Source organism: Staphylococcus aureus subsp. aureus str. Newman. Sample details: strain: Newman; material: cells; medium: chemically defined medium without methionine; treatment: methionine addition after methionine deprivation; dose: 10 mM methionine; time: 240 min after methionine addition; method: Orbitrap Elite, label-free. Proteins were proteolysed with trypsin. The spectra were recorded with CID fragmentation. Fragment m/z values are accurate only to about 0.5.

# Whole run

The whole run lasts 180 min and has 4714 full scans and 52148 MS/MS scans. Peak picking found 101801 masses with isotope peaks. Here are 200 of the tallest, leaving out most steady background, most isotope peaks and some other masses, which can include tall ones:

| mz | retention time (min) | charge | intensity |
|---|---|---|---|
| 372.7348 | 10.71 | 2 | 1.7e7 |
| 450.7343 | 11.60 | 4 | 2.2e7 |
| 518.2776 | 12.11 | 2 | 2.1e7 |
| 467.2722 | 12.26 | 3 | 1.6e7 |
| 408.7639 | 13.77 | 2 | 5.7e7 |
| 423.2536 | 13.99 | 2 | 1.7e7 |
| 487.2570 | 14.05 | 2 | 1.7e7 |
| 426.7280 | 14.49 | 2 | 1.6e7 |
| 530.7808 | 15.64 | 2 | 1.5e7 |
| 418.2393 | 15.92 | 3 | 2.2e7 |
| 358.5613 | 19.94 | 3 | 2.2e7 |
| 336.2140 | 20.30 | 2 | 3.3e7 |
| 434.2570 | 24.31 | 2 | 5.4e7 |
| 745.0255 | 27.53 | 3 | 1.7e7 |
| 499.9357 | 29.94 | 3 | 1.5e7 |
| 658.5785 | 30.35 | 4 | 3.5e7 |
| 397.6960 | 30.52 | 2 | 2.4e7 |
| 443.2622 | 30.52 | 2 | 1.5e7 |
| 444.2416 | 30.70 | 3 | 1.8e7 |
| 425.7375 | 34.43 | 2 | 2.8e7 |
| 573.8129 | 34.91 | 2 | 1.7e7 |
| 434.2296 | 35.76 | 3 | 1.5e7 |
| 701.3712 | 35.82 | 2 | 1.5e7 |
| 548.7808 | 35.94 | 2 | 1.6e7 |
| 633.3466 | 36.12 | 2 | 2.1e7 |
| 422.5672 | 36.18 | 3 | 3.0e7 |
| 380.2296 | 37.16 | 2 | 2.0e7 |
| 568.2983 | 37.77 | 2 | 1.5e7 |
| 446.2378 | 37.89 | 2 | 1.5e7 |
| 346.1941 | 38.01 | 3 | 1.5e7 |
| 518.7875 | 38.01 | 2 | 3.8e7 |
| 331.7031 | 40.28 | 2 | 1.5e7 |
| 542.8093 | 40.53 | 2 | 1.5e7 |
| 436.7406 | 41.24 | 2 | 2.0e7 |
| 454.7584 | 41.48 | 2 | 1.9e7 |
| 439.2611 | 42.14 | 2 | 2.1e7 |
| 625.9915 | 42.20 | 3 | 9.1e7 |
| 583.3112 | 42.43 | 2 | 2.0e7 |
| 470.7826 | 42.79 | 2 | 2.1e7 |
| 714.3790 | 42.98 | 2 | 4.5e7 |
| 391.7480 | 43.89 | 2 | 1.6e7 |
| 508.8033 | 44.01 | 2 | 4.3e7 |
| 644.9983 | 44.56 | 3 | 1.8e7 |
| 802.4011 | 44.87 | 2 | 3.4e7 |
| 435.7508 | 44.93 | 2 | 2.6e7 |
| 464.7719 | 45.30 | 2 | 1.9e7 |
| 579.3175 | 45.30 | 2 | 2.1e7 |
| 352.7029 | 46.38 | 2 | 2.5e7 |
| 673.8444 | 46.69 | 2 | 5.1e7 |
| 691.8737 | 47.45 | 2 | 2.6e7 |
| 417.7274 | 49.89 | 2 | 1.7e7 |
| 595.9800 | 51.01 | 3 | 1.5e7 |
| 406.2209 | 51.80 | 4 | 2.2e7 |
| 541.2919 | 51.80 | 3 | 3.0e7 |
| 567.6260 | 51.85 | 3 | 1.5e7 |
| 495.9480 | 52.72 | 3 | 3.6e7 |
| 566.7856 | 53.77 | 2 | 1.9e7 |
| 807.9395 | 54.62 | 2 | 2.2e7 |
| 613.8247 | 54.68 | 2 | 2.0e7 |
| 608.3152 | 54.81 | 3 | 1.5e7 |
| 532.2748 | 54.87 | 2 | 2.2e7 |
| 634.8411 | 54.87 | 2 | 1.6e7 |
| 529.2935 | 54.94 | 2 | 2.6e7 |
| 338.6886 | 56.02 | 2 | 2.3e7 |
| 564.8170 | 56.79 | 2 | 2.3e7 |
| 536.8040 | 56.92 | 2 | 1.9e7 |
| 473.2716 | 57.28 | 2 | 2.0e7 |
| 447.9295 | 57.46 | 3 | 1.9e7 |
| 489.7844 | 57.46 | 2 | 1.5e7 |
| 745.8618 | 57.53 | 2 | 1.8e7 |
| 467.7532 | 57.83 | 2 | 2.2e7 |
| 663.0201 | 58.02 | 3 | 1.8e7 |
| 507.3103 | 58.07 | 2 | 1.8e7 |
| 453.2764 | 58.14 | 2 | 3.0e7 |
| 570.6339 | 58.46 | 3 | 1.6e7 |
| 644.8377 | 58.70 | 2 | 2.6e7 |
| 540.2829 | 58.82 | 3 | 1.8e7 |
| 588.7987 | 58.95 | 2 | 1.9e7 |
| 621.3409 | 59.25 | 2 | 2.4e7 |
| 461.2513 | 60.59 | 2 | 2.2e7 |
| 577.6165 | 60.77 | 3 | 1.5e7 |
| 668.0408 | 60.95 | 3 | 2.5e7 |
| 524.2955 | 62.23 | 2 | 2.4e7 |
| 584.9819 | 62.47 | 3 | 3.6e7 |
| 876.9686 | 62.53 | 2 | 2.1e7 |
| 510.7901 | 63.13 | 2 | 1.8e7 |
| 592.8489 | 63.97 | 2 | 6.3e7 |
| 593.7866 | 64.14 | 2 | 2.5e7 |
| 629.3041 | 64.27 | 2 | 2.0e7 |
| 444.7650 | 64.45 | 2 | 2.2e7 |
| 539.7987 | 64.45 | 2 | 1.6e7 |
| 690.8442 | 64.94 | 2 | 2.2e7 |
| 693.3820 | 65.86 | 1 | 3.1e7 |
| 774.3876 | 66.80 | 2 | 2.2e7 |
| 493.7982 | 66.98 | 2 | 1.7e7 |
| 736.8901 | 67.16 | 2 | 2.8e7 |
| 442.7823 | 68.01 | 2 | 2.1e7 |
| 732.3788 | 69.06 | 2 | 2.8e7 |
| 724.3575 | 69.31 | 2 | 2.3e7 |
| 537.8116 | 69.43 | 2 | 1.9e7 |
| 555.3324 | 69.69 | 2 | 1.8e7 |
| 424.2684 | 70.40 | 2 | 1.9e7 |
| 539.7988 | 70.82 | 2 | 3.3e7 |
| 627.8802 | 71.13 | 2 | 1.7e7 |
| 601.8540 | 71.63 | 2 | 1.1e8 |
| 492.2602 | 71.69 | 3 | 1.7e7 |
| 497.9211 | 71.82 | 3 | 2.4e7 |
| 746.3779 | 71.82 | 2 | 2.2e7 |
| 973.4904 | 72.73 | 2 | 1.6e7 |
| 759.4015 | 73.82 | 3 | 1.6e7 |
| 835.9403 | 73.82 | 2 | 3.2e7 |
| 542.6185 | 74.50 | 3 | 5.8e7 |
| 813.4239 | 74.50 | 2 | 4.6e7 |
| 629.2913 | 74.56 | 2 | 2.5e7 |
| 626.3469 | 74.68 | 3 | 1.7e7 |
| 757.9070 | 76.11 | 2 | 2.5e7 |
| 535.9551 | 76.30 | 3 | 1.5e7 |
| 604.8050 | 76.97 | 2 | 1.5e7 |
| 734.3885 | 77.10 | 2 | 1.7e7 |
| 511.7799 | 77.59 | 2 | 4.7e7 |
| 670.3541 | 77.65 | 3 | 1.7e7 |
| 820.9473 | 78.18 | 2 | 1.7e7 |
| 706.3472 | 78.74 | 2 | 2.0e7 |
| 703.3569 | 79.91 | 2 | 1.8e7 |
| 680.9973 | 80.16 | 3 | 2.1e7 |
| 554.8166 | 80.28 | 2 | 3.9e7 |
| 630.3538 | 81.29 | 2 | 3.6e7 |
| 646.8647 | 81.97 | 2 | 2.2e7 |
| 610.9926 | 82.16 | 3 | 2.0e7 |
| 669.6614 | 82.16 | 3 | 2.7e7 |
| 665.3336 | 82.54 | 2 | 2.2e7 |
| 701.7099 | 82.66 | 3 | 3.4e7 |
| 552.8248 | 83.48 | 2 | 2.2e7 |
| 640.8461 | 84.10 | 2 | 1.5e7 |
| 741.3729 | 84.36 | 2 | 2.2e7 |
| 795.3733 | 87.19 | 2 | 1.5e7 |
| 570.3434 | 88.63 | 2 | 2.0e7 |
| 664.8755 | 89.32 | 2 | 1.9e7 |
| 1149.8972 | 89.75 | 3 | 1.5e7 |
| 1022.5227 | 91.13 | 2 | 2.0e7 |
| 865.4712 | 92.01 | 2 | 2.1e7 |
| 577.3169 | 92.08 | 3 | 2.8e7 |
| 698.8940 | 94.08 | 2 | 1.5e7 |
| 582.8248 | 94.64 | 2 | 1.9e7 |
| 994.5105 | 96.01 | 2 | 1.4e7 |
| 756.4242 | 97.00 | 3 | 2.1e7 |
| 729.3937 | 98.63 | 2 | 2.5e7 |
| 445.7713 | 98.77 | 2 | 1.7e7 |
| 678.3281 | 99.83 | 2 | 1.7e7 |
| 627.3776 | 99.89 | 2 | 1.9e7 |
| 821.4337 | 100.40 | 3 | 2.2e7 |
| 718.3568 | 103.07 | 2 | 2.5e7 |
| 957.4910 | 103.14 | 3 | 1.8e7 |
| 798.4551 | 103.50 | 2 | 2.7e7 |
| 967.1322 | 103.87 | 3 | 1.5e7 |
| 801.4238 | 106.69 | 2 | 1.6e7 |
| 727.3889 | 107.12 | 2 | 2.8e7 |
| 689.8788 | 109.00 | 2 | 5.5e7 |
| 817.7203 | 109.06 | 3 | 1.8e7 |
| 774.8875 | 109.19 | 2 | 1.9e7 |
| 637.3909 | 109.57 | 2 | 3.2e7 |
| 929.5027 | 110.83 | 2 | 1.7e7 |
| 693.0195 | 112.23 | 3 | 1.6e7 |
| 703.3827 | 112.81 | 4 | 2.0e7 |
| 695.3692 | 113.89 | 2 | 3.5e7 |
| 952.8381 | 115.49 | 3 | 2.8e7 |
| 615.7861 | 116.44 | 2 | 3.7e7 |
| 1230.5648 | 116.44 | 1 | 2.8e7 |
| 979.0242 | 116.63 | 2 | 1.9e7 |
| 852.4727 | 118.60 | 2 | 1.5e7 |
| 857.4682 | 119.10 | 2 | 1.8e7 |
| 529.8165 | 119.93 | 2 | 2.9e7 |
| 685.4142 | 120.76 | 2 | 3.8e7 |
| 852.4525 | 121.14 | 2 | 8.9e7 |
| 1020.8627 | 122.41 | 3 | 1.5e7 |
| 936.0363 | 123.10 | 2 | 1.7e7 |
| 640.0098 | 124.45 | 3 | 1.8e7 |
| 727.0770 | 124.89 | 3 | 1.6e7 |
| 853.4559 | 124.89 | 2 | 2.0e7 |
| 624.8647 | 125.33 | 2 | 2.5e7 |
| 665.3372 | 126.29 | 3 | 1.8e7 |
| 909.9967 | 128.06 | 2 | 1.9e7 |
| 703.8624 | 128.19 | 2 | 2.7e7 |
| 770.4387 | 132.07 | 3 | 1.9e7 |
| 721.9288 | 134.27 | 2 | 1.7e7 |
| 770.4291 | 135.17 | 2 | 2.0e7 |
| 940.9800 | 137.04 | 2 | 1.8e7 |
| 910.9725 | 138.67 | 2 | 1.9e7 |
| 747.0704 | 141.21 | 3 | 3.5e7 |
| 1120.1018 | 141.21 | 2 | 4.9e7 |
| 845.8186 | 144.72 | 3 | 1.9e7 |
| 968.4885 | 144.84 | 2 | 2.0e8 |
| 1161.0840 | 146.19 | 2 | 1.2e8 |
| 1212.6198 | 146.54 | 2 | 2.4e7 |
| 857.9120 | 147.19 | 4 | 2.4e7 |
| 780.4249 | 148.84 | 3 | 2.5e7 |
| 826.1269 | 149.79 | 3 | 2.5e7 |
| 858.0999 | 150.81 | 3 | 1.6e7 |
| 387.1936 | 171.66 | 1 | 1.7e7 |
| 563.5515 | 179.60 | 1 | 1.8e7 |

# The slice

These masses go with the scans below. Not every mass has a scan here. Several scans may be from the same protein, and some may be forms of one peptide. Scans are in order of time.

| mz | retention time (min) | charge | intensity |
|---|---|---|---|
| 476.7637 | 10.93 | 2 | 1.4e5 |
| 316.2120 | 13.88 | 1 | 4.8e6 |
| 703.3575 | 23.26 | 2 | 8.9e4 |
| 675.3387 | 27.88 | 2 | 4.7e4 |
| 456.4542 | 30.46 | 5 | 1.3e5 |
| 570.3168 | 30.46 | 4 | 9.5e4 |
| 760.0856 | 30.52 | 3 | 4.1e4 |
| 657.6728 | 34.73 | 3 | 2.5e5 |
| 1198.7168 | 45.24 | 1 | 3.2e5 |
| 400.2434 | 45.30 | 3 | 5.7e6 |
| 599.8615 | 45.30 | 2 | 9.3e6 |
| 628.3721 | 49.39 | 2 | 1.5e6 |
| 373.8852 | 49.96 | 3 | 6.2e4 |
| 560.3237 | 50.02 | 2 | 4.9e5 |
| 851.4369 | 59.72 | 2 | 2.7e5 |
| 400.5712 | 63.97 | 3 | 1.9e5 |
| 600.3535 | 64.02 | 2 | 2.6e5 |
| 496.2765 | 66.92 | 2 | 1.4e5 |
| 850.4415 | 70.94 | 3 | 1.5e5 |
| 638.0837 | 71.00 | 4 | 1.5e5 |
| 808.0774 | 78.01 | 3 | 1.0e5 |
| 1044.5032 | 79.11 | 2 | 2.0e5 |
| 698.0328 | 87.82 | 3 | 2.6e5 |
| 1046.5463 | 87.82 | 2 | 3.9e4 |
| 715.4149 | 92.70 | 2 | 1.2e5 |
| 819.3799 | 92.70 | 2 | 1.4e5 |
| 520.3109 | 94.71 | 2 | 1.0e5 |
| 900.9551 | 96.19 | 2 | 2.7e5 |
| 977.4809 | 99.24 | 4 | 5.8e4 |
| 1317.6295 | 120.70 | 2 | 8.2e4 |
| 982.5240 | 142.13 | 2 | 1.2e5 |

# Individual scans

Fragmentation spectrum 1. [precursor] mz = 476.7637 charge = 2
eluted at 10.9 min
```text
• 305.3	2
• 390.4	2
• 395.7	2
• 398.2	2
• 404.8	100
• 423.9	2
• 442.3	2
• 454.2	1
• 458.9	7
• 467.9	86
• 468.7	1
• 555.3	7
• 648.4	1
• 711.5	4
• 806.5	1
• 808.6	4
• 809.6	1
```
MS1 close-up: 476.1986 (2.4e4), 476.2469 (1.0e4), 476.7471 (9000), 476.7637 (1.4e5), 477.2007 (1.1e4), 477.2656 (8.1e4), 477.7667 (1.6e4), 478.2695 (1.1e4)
Peaks accounted for:
305.3	y3
442.3	y4
555.3	y5
711.5	y7
808.6	y8
404.8	y8^2
398.2	b5
648.4	b7
806.5	b9
467.9	precursor-H2O^2
809.6	y8 13C
Best match: GSPGVLHGTK [99%]

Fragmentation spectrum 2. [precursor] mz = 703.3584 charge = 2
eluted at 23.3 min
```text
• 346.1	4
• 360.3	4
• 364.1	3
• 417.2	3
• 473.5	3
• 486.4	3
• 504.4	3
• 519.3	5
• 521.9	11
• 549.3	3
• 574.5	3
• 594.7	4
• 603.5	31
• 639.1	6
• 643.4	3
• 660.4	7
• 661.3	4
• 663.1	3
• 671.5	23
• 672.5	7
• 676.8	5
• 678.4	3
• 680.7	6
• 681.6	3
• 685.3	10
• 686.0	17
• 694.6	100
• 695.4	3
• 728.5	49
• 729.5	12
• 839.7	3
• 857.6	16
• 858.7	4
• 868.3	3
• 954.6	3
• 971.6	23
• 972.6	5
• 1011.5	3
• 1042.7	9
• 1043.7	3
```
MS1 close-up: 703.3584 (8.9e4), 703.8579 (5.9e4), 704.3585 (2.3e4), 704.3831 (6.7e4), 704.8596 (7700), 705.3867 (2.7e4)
Peaks accounted for:
360.3	y2
473.5	y3
574.5	y4
671.5	y5
728.5	y6
857.6	y7
971.6	y8
486.4	y8^2
1042.7	y9
521.9	y9^2
603.5	y10^2
639.1	y11^2
364.1	b3
549.3	b5
678.4	b6
954.6	y8-NH3
346.1	b3-H2O
417.2	b4-H2O
660.4	b6-H2O
694.6	precursor-H2O^2
672.5	y5 13C
729.5	y6 13C
858.7	y7 13C
972.6	y8 13C
1043.7	y9 13C
Best match: EAYANEGPTLK(cam)R [75%]

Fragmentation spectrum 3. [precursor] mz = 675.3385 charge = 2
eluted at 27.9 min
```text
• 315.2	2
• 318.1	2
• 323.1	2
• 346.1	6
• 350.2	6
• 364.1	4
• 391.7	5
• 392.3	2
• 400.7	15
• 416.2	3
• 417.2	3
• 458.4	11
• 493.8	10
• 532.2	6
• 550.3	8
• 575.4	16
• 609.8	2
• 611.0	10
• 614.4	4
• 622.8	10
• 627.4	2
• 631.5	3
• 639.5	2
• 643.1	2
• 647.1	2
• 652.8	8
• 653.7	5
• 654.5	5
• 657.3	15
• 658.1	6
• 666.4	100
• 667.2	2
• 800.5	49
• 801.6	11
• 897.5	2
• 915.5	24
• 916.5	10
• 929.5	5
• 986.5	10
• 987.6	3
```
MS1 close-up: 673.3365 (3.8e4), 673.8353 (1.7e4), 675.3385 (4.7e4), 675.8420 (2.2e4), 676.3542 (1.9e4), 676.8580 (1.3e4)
Peaks accounted for:
416.2	y3
614.4	y5
800.5	y7
400.7	y7^2
915.5	y8
458.4	y8^2
986.5	y9
493.8	y9^2
575.4	y10^2
611.0	y11^2
364.1	b3
550.3	b5
897.5	y8-H2O
346.1	b3-H2O
417.2	b4-H2O
532.2	b5-H2O
666.4	precursor-H2O^2
801.6	y7 13C
916.5	y8 13C
987.6	y9 13C
Best match: EAYAN(deam)EGPTLKR [99%]

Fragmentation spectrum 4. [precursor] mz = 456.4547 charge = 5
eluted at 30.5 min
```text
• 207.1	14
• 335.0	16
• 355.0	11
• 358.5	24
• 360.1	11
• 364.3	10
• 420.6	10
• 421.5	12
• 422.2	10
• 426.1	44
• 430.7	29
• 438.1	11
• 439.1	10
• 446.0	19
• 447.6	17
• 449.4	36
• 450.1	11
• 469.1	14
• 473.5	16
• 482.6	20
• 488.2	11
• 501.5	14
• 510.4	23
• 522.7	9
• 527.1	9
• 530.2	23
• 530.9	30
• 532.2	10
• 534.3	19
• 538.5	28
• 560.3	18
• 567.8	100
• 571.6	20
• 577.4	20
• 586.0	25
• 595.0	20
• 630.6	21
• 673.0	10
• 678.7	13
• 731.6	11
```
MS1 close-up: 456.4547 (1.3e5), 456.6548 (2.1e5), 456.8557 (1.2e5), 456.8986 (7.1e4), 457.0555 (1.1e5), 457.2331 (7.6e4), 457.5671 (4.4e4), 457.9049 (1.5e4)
Peaks accounted for:
473.5	y4
595.0	y10^2
630.6	y11^2
510.4	b9^2
731.6	b13^2
678.7	b6 or b18^3
Best match: HSKPVEVNKAELEKESINVK [99%]

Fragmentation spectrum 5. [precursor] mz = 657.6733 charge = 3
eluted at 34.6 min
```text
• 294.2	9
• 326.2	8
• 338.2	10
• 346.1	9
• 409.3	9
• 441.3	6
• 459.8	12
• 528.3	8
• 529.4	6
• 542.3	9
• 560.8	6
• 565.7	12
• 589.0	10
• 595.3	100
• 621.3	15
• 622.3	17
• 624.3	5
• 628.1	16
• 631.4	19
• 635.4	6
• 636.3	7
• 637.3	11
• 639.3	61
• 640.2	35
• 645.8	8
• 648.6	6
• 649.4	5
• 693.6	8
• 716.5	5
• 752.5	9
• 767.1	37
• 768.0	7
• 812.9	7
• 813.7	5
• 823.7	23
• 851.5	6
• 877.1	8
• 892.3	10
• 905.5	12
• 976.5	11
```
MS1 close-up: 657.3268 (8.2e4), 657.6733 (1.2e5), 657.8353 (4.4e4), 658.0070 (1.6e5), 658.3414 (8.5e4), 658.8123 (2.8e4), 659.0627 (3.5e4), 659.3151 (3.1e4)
Peaks accounted for:
459.8	y8^2
560.8	y10^2
716.5	y13^2
767.1	y14^2
823.7	y15^2
892.3	y16^2
595.3	y16^3
624.3	y17^3
326.2	b3
752.5	b7
851.5	b8
648.6	b12^2
812.9	b15^2
542.3	b15^3
877.1	b16^2
628.1	b17^3
635.4	b6-H2O
639.3	b12-H2O^2
Best match: TSHITIVVSDGK(cam)EEAKEA [45%]; alternatively TSHITIVVSDGKE(cam)EAKEA [10%]; alternatively TSHITIVVSDGKEE(cam)AKEA [10%]; alternatively TSHITIVVSDGKEEAK(cam)EA [5%]
Localization is not certain.

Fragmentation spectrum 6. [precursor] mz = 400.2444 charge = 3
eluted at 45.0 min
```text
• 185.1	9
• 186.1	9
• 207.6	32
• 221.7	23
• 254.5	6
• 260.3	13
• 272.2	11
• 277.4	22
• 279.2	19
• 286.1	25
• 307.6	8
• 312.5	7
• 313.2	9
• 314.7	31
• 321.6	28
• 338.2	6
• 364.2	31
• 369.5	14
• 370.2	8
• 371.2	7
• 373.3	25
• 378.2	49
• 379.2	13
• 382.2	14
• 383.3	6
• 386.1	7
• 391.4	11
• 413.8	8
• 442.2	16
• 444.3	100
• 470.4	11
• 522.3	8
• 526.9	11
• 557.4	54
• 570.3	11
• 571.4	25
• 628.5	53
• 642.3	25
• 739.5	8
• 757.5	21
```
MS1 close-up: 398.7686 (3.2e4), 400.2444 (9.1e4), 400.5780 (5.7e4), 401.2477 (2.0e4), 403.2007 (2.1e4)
Peaks accounted for:
260.3	y2
373.3	y3
444.3	y4
557.4	y5
279.2	y5^2
628.5	y6
314.7	y6^2
757.5	y7
442.2	b5
221.7	b5^2
286.1	b6^2
642.3	b7
321.6	b7^2
378.2	b8^2
413.8	b9^2
470.4	b10^2
526.9	b11^2
739.5	y7-H2O
369.5	b8-H2O^2
272.2	a3
186.1	b2 or b4^2
571.4	y11^2 or b6
Best match: GKNAAEAIAILK [99%]

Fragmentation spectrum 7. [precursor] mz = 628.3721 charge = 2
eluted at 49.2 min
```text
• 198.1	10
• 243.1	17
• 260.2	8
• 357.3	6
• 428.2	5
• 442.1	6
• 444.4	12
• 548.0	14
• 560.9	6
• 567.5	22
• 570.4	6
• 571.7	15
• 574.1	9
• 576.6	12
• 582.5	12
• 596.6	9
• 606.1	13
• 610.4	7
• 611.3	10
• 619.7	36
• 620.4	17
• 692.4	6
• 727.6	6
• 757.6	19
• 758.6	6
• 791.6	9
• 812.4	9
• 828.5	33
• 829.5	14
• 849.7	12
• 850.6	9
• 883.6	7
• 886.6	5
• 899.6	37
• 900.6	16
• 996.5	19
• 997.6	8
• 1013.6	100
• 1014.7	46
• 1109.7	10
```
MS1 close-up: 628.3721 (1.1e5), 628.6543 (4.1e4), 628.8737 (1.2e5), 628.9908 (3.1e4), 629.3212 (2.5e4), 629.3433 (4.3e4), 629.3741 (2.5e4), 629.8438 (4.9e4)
Compared with scan 6, this peptide measures about 57.02 Da heavier. Shared peaks include that scan's y2, y4 and y7.
Peaks accounted for:
260.2	y2
444.4	y4
757.6	y7
828.5	y8
899.6	y9
1013.6	y10
571.7	y11^2
243.1	b2
357.3	b3
428.2	b4
812.4	b8
883.6	b9
996.5	b10
1109.7	b11
611.3	b6-NH3
619.7	precursor-H2O^2
758.6	y7 13C
829.5	y8 13C
900.6	y9 13C
997.6	b10 13C
1014.7	y10 13C
Best match: (cam)-GKNAAEAIAILK [80%]; alternatively GK(cam)NAAEAIAILK [10%]
Localization is not certain.

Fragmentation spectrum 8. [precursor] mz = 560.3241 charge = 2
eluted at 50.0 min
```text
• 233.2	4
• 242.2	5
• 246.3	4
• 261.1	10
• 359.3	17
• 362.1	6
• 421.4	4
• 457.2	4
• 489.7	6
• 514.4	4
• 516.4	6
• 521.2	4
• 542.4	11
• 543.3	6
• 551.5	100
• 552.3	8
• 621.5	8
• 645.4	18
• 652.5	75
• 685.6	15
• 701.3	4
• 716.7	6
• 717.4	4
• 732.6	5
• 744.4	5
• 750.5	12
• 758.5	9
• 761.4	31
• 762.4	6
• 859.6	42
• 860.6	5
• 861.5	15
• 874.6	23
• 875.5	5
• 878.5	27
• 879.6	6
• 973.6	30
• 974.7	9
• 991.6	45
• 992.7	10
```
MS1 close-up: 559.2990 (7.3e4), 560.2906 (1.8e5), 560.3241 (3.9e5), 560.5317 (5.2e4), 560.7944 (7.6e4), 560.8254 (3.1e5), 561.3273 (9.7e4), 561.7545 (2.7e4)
Peaks accounted for:
246.3	y2
359.3	y3
621.5	y5
750.5	y6
878.5	y7
991.6	y8
242.2	b2
761.4	b6
874.6	b7
973.6	b8
732.6	y6-H2O
861.5	y7-NH3
744.4	b6-NH3
551.5	precursor-H2O^2
762.4	b6 13C
875.5	b7 13C
879.6	y7 13C
974.7	b8 13C
992.7	y8 13C
Best match: KLQEFDIVK [99%]

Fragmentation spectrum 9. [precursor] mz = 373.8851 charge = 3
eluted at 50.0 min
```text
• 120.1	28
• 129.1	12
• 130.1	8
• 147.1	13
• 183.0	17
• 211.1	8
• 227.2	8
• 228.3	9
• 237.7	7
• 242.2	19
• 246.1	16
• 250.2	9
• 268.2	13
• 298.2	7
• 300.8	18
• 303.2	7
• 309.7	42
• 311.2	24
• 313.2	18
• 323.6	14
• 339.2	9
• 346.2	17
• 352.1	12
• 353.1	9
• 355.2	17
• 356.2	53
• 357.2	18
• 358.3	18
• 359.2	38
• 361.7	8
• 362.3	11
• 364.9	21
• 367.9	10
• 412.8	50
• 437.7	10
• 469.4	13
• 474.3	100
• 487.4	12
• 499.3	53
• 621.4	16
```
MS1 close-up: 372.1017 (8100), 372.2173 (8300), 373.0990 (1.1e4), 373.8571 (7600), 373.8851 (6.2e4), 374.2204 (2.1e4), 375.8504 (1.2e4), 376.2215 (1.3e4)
The same neutral mass as scan 8, in a different charge state and at about the same time. Recurring here: scan 8's b2, y2, y3 and y5.
Peaks accounted for:
147.1	y1
246.1	y2
359.2	y3
474.3	y4
237.7	y4^2
621.4	y5
311.2	y5^2
242.2	b2
499.3	b4
250.2	b4^2
323.6	b5^2
437.7	b7^2
129.1	y1-H2O
487.4	b8^2 or y8-H2O^2
120.1	imm. F
Best match: KLQEFDIVK [99%]

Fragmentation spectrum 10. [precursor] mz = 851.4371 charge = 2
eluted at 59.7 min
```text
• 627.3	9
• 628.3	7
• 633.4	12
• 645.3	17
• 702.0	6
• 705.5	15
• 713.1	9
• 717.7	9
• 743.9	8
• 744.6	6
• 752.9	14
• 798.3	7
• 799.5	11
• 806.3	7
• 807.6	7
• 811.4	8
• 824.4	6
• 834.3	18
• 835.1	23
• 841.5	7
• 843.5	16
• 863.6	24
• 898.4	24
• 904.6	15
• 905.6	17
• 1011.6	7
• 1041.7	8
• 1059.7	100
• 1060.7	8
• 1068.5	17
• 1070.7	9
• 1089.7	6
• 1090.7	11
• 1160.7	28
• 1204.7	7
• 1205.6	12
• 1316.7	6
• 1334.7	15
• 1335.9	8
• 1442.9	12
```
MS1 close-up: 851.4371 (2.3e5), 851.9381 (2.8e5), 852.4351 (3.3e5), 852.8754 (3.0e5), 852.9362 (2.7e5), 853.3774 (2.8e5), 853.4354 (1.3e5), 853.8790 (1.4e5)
Peaks accounted for:
633.4	y6
904.6	y9
1089.7	y11
1204.7	y12
798.3	b8
1316.7	y13-NH3
Best match: VVAVEDGQGTLSDAVNK [90%]

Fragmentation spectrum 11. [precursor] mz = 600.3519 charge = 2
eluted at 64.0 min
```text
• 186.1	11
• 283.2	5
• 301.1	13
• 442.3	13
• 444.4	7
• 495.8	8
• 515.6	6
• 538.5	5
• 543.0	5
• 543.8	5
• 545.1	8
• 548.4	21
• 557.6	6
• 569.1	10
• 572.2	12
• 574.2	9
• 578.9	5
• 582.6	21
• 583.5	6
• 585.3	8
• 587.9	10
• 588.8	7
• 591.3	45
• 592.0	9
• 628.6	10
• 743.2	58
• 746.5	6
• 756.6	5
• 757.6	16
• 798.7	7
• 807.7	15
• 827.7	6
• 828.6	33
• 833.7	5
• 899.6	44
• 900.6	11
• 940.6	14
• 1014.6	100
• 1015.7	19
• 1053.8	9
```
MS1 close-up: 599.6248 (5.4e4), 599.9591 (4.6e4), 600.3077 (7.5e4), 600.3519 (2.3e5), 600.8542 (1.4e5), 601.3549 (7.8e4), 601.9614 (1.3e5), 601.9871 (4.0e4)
Relative to scan 6, this peptide measures about 0.98 Da heavier. The peaks in common include scan 6's y4, y5, y6 and y7.
Peaks accounted for:
444.4	y4
557.6	y5
628.6	y6
757.6	y7
828.6	y8
899.6	y9
1014.6	y10
186.1	b2
301.1	b3
756.6	b8
827.7	b9
940.6	b10
1053.8	b11
283.2	b3-H2O
572.2	b6 or y11^2
591.3	precursor-H2O^2
900.6	y9 13C
1015.7	y10 13C
Best match: GKN(deam)AAEAIAILK [99%]

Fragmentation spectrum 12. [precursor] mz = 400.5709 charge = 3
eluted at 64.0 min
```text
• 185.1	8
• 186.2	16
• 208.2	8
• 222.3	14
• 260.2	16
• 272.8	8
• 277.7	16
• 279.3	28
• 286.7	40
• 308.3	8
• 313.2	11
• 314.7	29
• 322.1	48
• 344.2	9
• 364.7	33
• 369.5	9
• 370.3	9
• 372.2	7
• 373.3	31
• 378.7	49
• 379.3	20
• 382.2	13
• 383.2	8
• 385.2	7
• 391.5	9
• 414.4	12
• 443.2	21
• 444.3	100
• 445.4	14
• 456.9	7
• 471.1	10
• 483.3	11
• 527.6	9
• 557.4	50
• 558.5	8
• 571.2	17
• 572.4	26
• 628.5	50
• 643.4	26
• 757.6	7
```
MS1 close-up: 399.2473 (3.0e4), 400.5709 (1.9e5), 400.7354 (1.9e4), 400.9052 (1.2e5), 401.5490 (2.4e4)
The same neutral mass as scan 11, in a different charge state and at about the same time. The peaks in common include that scan's b2, y4, y5, y6 and y7.
Peaks accounted for:
260.2	y2
373.3	y3
444.3	y4
557.4	y5
279.3	y5^2
628.5	y6
314.7	y6^2
757.6	y7
379.3	y7^2
186.2	b2
372.2	b4
443.2	b5
222.3	b5^2
286.7	b6^2
643.4	b7
322.1	b7^2
378.7	b8^2
414.4	b9^2
471.1	b10^2
527.6	b11^2
277.7	b6-H2O^2
313.2	b7-H2O^2
344.2	a4
445.4	y4 13C
558.5	y5 13C
Best match: GKN(deam)AAEAIAILK [95%]

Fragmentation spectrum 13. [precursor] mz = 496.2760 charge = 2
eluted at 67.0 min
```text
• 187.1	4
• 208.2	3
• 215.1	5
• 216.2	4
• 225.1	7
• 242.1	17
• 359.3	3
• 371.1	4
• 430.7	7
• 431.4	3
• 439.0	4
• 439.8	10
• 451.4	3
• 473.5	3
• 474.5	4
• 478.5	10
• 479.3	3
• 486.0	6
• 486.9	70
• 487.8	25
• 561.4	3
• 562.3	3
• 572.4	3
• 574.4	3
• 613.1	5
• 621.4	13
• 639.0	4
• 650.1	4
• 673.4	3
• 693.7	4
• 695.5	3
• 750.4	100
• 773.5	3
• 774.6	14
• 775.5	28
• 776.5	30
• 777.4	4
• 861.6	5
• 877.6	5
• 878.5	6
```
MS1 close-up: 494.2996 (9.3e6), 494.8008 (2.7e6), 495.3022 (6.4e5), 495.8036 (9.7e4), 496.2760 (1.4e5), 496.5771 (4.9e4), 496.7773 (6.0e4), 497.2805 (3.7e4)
Compared with scan 9, this peptide measures about 128.10 Da lighter. Recurring here: that scan's y3, y4 and y5. Shifted by that mass: that scan's b4 to 371.1 (b3 here).
Peaks accounted for:
359.3	y3
474.5	y4
621.4	y5
750.4	y6
878.5	y7
439.8	y7^2
242.1	b2
371.1	b3
225.1	b2-NH3
486.9	precursor-H2O^2
Best match: LQEFDIVK [99%]

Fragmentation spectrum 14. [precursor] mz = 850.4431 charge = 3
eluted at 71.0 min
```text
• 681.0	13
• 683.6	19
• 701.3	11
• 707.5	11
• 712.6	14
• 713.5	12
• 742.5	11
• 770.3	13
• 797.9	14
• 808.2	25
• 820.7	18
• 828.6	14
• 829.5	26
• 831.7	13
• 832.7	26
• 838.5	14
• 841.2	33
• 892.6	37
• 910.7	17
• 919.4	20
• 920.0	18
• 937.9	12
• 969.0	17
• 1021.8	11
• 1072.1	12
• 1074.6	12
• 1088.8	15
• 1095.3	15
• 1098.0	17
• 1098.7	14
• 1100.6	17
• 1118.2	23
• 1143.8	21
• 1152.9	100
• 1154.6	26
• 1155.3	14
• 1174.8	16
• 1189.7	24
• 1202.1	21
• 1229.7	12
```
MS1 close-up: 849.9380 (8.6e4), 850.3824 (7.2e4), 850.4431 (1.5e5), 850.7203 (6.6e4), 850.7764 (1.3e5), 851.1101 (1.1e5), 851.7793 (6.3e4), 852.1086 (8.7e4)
Peaks accounted for:
1074.6	y9
1189.7	y10
701.3	y12^2
919.4	y16^2
969.0	y17^2
1098.0	y19^2
1154.6	y20^2
681.0	b12^2
1095.3	b19^2
1152.9	b20^2
1202.1	b21^2 or y21-H2O^2
Best match: KLIEEVHPSDVIDDDNKLQDVK [99%]

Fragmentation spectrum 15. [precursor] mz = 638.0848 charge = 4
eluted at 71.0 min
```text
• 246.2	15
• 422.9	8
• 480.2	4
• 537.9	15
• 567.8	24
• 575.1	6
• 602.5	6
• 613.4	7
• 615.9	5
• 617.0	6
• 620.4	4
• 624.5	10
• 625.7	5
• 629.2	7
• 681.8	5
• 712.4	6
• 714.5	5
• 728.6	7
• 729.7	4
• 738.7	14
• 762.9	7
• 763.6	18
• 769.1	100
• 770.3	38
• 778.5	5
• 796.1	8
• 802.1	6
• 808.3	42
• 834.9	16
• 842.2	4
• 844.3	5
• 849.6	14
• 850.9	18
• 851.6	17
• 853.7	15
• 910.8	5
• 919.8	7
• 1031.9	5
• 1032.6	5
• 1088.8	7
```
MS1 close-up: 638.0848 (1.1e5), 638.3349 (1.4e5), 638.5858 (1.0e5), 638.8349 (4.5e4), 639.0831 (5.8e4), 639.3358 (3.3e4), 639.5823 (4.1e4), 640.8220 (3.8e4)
Peaks accounted for:
246.2	y2
602.5	y5
422.9	y7^2
537.9	y9^2
850.9	y15^2
567.8	y15^3
919.8	y16^2
770.3	y20^3
613.4	b5
849.6	b7
575.1	b10^2
624.5	b11^2
738.7	b13^2
853.7	b15^2
769.1	b20^3
Best match: KLIEEVHPSDVIDDDNKLQDVK [99%]

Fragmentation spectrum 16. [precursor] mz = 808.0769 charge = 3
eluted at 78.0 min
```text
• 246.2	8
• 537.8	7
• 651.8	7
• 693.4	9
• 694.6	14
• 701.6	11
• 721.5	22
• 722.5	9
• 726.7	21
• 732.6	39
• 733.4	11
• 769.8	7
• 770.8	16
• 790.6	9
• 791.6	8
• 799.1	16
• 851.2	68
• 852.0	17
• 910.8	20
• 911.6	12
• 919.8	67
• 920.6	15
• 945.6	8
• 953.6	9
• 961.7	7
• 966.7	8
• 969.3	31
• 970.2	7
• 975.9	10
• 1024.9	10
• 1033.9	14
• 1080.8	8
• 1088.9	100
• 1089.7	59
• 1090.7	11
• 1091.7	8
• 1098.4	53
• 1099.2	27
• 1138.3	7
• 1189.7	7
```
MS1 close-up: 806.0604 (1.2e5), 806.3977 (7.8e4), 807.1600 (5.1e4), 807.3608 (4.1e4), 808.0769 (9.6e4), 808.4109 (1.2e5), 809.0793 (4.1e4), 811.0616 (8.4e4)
Peaks accounted for:
246.2	y2
537.8	y9^2
1189.7	y10
651.8	y11^2
701.6	y12^2
851.2	y15^2
919.8	y16^2
969.3	y17^2
1033.9	y18^2
1098.4	y19^2
721.5	b6
1088.9	b19^2
1138.3	b20^2
722.5	b6 13C
Best match: LIEEVHPSDVIDDDNKLQDVK as its M+1 isotope [95%]

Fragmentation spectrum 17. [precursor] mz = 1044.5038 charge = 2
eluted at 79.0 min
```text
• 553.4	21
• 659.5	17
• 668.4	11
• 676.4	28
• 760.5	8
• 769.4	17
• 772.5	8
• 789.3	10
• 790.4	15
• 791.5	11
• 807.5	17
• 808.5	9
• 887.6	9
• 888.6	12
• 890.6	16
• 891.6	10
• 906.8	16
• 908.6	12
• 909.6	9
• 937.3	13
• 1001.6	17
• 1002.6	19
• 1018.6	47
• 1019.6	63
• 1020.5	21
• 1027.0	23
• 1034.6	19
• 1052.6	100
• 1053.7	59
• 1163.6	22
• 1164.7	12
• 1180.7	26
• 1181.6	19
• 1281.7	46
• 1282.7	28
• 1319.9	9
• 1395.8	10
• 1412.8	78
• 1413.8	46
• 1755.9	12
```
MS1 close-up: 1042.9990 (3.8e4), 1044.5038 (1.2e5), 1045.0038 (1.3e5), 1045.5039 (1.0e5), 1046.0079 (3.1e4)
Peaks accounted for:
553.4	y5
668.4	y6
769.4	y7
1052.6	y10
1180.7	y11
1281.7	y12
1412.8	y13
906.8	y17^2
676.4	b6
807.5	b7
908.6	b8
1755.9	b16
1034.6	y10-H2O
1163.6	y11-NH3
1395.8	y13-NH3
659.5	b6-NH3
789.3	b7-H2O
790.4	b7-NH3
890.6	b8-H2O
1018.6	b9-H2O
1019.6	b9-NH3
808.5	b7 13C
909.6	b8 13C
1020.5	b9-NH3 13C
1053.7	y10 13C
1164.7	y11-NH3 13C
1181.6	y11 13C
1282.7	y12 13C
1413.8	y13 13C
Best match: LYVSNVMTQPGETDGYSVK [99%]

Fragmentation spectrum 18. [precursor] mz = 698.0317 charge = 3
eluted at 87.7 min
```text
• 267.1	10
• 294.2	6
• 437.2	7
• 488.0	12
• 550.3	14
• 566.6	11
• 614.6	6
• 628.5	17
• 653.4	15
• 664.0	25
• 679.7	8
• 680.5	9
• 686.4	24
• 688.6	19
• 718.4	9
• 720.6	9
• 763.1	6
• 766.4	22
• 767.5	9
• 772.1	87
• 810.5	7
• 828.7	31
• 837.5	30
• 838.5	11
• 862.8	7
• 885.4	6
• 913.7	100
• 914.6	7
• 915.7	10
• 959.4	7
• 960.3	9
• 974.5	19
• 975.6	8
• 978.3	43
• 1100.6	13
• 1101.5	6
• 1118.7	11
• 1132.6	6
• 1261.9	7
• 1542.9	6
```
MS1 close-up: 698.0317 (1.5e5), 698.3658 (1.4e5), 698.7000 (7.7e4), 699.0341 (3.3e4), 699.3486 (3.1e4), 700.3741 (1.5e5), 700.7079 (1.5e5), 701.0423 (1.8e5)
Peaks accounted for:
653.4	y5
766.4	y6
837.5	y7
974.5	y8
488.0	y8^2
1132.6	y10
1261.9	y11
1542.9	y14
772.1	y14^2
828.7	y15^2
885.4	y16^2
913.7	y17^2
978.3	y18^2
267.1	b2
437.2	b4
550.3	b5
718.4	b7
1118.7	b11
628.5	b12^2
664.0	b13^2
720.6	b14^2
959.4	b18^2
763.1	y14-H2O^2
1100.6	b11-H2O
767.5	y6 13C
838.5	y7 13C
975.6	y8 13C
1101.5	b11-H2O 13C
Best match: HEGIIPAIESAHALSYVER [99%]

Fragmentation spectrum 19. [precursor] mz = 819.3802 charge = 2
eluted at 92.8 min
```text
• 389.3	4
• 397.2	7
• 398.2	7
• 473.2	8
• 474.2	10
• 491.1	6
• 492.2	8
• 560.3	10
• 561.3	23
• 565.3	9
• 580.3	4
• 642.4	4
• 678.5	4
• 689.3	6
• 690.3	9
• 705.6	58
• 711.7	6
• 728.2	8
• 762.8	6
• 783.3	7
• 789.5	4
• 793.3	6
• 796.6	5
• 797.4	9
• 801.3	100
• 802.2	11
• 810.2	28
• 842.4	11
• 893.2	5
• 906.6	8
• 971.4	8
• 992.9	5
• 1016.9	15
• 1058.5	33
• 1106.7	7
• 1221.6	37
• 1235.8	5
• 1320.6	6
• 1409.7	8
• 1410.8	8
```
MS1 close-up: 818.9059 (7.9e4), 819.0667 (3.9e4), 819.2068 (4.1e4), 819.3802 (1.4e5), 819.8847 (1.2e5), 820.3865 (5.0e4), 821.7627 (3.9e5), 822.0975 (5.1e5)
Peaks accounted for:
565.3	y4
728.2	y5
842.4	y6
971.4	y7
1058.5	y8
1221.6	y9
1320.6	y10
762.8	y12^2
580.3	b5
796.6	b7
389.3	a4
810.2	precursor-H2O^2
Best match: IGFVYSENYFNER [99%]

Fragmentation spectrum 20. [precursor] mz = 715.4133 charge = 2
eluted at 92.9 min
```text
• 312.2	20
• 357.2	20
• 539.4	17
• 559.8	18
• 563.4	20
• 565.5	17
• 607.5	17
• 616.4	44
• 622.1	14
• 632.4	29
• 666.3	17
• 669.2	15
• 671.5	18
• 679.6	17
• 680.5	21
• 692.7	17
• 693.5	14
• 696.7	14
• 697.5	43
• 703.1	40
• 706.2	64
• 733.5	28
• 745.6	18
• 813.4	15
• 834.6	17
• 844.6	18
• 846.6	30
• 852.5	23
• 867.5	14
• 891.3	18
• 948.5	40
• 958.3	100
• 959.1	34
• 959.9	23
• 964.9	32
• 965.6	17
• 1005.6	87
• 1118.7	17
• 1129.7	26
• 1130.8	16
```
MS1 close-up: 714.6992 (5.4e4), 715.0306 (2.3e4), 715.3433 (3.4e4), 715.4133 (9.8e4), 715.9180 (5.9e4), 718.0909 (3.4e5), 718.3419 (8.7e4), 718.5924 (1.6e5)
Peaks accounted for:
563.4	y5
733.5	y7
834.6	y8
948.5	y10
1005.6	y11
1118.7	y12
559.8	y12^2
616.4	y13^2
312.2	b3
539.4	b6
697.5	b8
867.5	b10
607.5	y13-H2O^2
679.6	b8-H2O
706.2	precursor-H2O^2
Best match: VVLIGGGTGLSVMAR [99%]

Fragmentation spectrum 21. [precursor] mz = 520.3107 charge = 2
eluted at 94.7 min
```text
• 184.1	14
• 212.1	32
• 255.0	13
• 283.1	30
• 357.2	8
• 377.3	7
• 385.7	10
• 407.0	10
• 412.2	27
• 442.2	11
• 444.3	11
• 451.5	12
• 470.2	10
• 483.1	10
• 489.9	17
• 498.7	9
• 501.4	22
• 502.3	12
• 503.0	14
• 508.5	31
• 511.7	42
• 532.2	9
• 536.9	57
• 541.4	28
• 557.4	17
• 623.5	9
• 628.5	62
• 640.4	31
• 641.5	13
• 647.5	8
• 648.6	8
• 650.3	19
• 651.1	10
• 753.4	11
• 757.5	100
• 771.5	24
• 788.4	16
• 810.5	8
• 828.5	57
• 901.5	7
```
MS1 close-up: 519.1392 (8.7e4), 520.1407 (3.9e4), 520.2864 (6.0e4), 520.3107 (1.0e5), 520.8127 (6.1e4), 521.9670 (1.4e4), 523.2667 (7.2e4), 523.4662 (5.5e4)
Compared with scan 6, this peptide measures about 159.10 Da lighter. Recurring here: that scan's y4, y5, y6 and y7. Moved by the same mass: scan 6's b5 to 283.1 (b3 here), b7 to 483.1 (b5 here).
Peaks accounted for:
444.3	y4
557.4	y5
628.5	y6
757.5	y7
828.5	y8
212.1	b2
283.1	b3
412.2	b4
483.1	b5
810.5	y8-H2O
650.3	b7-NH3
184.1	a2
255.0	a3
511.7	precursor-H2O^2
Best match: (+26)-NAAEAIAILK [75%]

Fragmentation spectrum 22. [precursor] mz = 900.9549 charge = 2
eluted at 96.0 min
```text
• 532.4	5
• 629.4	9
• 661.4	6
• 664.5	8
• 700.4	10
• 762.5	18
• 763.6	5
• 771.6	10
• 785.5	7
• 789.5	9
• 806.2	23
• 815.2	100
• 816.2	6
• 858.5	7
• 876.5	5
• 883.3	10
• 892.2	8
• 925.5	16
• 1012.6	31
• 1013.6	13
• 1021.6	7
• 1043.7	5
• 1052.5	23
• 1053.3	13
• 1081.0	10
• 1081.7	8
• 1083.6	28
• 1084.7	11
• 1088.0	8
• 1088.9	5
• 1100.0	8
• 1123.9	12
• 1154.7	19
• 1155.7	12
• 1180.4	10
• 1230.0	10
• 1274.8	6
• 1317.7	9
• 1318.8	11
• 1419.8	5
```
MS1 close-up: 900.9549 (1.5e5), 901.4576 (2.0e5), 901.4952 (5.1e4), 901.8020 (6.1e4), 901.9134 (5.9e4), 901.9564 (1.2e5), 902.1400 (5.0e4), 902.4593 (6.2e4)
Peaks accounted for:
532.4	y6
661.4	y7
762.5	y8
925.5	y9
1012.6	y10
1083.6	y11
1154.7	y12
1317.7	y13
815.2	y16^2
789.5	b8
876.5	b9
629.4	b6-H2O
700.4	b7-H2O
771.6	b8-H2O
858.5	b9-H2O
1021.6	b10-H2O
892.2	precursor-H2O^2
763.6	y8 13C
1013.6	y10 13C
1084.7	y11 13C
1155.7	y12 13C
Best match: ATPLTYAASYTESLGGAK [99%]

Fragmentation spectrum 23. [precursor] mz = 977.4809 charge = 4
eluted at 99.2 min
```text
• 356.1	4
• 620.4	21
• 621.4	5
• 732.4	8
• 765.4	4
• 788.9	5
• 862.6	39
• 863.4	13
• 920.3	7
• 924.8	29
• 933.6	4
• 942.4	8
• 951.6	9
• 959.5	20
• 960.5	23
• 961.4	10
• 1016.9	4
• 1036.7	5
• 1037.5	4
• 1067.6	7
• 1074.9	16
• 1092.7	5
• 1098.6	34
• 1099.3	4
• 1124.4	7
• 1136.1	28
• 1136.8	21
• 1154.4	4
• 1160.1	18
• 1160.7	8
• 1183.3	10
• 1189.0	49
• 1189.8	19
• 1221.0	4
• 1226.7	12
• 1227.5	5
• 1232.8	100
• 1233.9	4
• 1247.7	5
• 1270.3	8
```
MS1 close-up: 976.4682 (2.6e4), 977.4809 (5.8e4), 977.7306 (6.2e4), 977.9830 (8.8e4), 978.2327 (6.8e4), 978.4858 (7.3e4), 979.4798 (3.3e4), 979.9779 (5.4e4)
Peaks accounted for:
1016.9	y18^2
1124.4	y20^2
1074.9	y28^3
1136.1	y30^3
1270.3	y34^3
765.4	b14^2
1098.6	y29^3 or b30^3
Best match: VLMSALANAEHNYDMNTDELVVKEAYANEGPTLKR [90%]

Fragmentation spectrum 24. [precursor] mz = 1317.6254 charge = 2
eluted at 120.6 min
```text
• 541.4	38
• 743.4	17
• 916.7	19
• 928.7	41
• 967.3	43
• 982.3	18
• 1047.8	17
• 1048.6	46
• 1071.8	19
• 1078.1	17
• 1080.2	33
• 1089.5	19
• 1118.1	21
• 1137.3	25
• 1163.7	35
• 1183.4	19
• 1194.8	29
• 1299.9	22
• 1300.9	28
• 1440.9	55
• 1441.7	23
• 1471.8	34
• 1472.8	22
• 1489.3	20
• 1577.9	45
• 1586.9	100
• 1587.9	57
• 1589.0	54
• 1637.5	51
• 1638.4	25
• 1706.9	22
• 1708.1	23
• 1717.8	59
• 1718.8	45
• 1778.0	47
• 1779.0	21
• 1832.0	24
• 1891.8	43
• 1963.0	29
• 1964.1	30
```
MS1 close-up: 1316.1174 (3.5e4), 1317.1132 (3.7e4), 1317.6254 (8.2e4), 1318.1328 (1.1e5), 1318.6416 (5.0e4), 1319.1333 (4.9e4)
Peaks accounted for:
1048.6	y9
1163.7	y10
1440.9	y12
1577.9	y13
1706.9	y14
1778.0	y15
1891.8	y16
1963.0	y17
982.3	y17^2
1183.4	y21^2
743.4	b7
928.7	b9
1194.8	b11
1471.8	b13
1586.9	b14
1717.8	b15
1832.0	b16
916.7	b16^2
967.3	b17^2
1089.5	b19^2
541.4	b5-H2O
1441.7	y12 13C
1472.8	b13 13C
1587.9	b14 13C
1708.1	y14 13C
1718.8	b15 13C
1779.0	y15 13C
1964.1	y17 13C
Best match: (cam)-VLMSALANAEHNYDMNTDELVVK [55%]; alternatively VLM(cam)SALANAEHNYDMNTDELVVK [10%]
Localization is not certain.

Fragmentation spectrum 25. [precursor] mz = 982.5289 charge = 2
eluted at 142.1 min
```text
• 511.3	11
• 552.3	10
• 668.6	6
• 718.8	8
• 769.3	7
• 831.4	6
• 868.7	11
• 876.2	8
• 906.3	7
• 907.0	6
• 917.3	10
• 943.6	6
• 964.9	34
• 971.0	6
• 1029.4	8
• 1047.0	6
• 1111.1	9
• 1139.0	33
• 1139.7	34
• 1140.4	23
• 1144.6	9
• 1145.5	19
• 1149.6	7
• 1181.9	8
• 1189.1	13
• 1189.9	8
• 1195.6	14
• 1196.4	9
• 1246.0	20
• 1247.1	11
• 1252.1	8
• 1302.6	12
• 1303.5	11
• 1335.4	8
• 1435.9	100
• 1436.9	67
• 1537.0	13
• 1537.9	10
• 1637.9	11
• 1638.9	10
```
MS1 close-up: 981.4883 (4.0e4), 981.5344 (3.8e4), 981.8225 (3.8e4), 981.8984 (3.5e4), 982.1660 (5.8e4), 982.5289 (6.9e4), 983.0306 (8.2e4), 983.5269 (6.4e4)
Peaks accounted for:
552.3	y4
1139.0	y9
1435.9	y12
718.8	y12^2
1537.0	y13
769.3	y13^2
1637.9	y14
876.2	y15^2
511.3	b5-H2O
1436.9	y12 13C
1537.9	y13 13C
1638.9	y14 13C
Best match: VNITTPSIENLMVYLEK [90%]

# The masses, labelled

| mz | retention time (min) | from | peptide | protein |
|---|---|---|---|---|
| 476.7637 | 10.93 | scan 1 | GSPGVLHGTK | trpB |
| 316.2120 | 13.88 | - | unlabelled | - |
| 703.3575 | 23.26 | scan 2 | EAYANEGPTLK(cam)R (uncertain) | rplV, if the peptide is right |
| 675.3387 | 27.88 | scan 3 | EAYAN(deam)EGPTLKR | rplV |
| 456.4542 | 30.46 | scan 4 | HSKPVEVNKAELEKESINVK | Gluconeogenesis factor (A0A0H3KBJ9) |
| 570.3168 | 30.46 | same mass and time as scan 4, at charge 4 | HSKPVEVNKAELEKESINVK | Gluconeogenesis factor (A0A0H3KBJ9) |
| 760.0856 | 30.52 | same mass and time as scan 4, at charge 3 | HSKPVEVNKAELEKESINVK | Gluconeogenesis factor (A0A0H3KBJ9) |
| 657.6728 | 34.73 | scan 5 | TSHITIVVSDGK(cam)EEAKEA (only a guess) | rplV, if the peptide is right |
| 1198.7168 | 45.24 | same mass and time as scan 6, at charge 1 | GKNAAEAIAILK | rplV |
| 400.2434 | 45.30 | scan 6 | GKNAAEAIAILK | rplV |
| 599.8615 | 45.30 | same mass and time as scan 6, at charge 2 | GKNAAEAIAILK | rplV |
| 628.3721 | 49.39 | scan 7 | (cam)-GKNAAEAIAILK (site uncertain) | rplV |
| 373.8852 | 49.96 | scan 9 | KLQEFDIVK | HTH-type transcriptional regulator (A0A0H3KAS2) |
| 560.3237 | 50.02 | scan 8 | KLQEFDIVK | HTH-type transcriptional regulator (A0A0H3KAS2) |
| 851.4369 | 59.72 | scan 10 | VVAVEDGQGTLSDAVNK | trpB |
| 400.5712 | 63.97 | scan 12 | GKN(deam)AAEAIAILK | rplV |
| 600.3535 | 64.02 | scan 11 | GKN(deam)AAEAIAILK | rplV |
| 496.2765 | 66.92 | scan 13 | LQEFDIVK | HTH-type transcriptional regulator (A0A0H3KAS2) |
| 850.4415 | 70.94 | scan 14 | KLIEEVHPSDVIDDDNKLQDVK | DUF1027 domain-containing protein (A0A0H3K7Q7) |
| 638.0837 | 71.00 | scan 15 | KLIEEVHPSDVIDDDNKLQDVK | DUF1027 domain-containing protein (A0A0H3K7Q7) |
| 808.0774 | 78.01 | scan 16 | LIEEVHPSDVIDDDNKLQDVK as its M+1 isotope | DUF1027 domain-containing protein (A0A0H3K7Q7) |
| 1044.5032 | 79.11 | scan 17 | LYVSNVMTQPGETDGYSVK | Gluconeogenesis factor (A0A0H3KBJ9) |
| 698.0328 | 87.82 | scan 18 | HEGIIPAIESAHALSYVER | trpB |
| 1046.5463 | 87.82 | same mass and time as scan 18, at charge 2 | HEGIIPAIESAHALSYVER | trpB |
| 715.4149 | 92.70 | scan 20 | VVLIGGGTGLSVMAR | Gluconeogenesis factor (A0A0H3KBJ9) |
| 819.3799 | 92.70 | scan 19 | IGFVYSENYFNER | ABC transporter, ATP-binding protein (A0A0H3K9I7) |
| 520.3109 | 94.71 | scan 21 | (+26)-NAAEAIAILK (uncertain) | rplV, if the peptide is right |
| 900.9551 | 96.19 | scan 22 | ATPLTYAASYTESLGGAK | trpB |
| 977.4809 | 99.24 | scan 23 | VLMSALANAEHNYDMNTDELVVKEAYANEGPTLKR | rplV |
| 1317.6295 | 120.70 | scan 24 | (cam)-VLMSALANAEHNYDMNTDELVVK (uncertain) | rplV, if the peptide is right |
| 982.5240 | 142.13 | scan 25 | VNITTPSIENLMVYLEK | ABC transporter, ATP-binding protein (A0A0H3K9I7) |

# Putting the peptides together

- Scans 1, 10, 18 and 22: 4 peptides of Tryptophan synthase beta chain (trpB, A6QGS4). These scans cover residues 62-79, 163-179, 280-289 and 348-366 of its 404 residues.
- Scans 3, 6, 7, 11, 12 and 23: 3 peptides of Large ribosomal subunit protein uL22 (rplV, A6QJ87). These scans cover residues 26-37 and 50-84 of its 117 residues. Scans 2, 5, 21 and 24 may belong here too.
- Scans 4, 17 and 20: 3 peptides of Gluconeogenesis factor (NWMN_0734, A0A0H3KBJ9). These scans cover residues 6-20, 212-230 and 267-286 of its 331 residues.
- Scans 8, 9 and 13: 2 peptides of HTH-type transcriptional regulator (NWMN_2511, A0A0H3KAS2). These scans cover residues 70-78 of its 187 residues.
- Scans 14, 15 and 16: 2 peptides of DUF1027 domain-containing protein (NWMN_0797, A0A0H3K7Q7). These scans cover residues 99-120 of its 130 residues.
- Scans 19 and 25: 2 peptides of ABC transporter, ATP-binding protein (NWMN_1869, A0A0H3K9I7). These scans cover residues 77-89 and 266-282 of its 298 residues.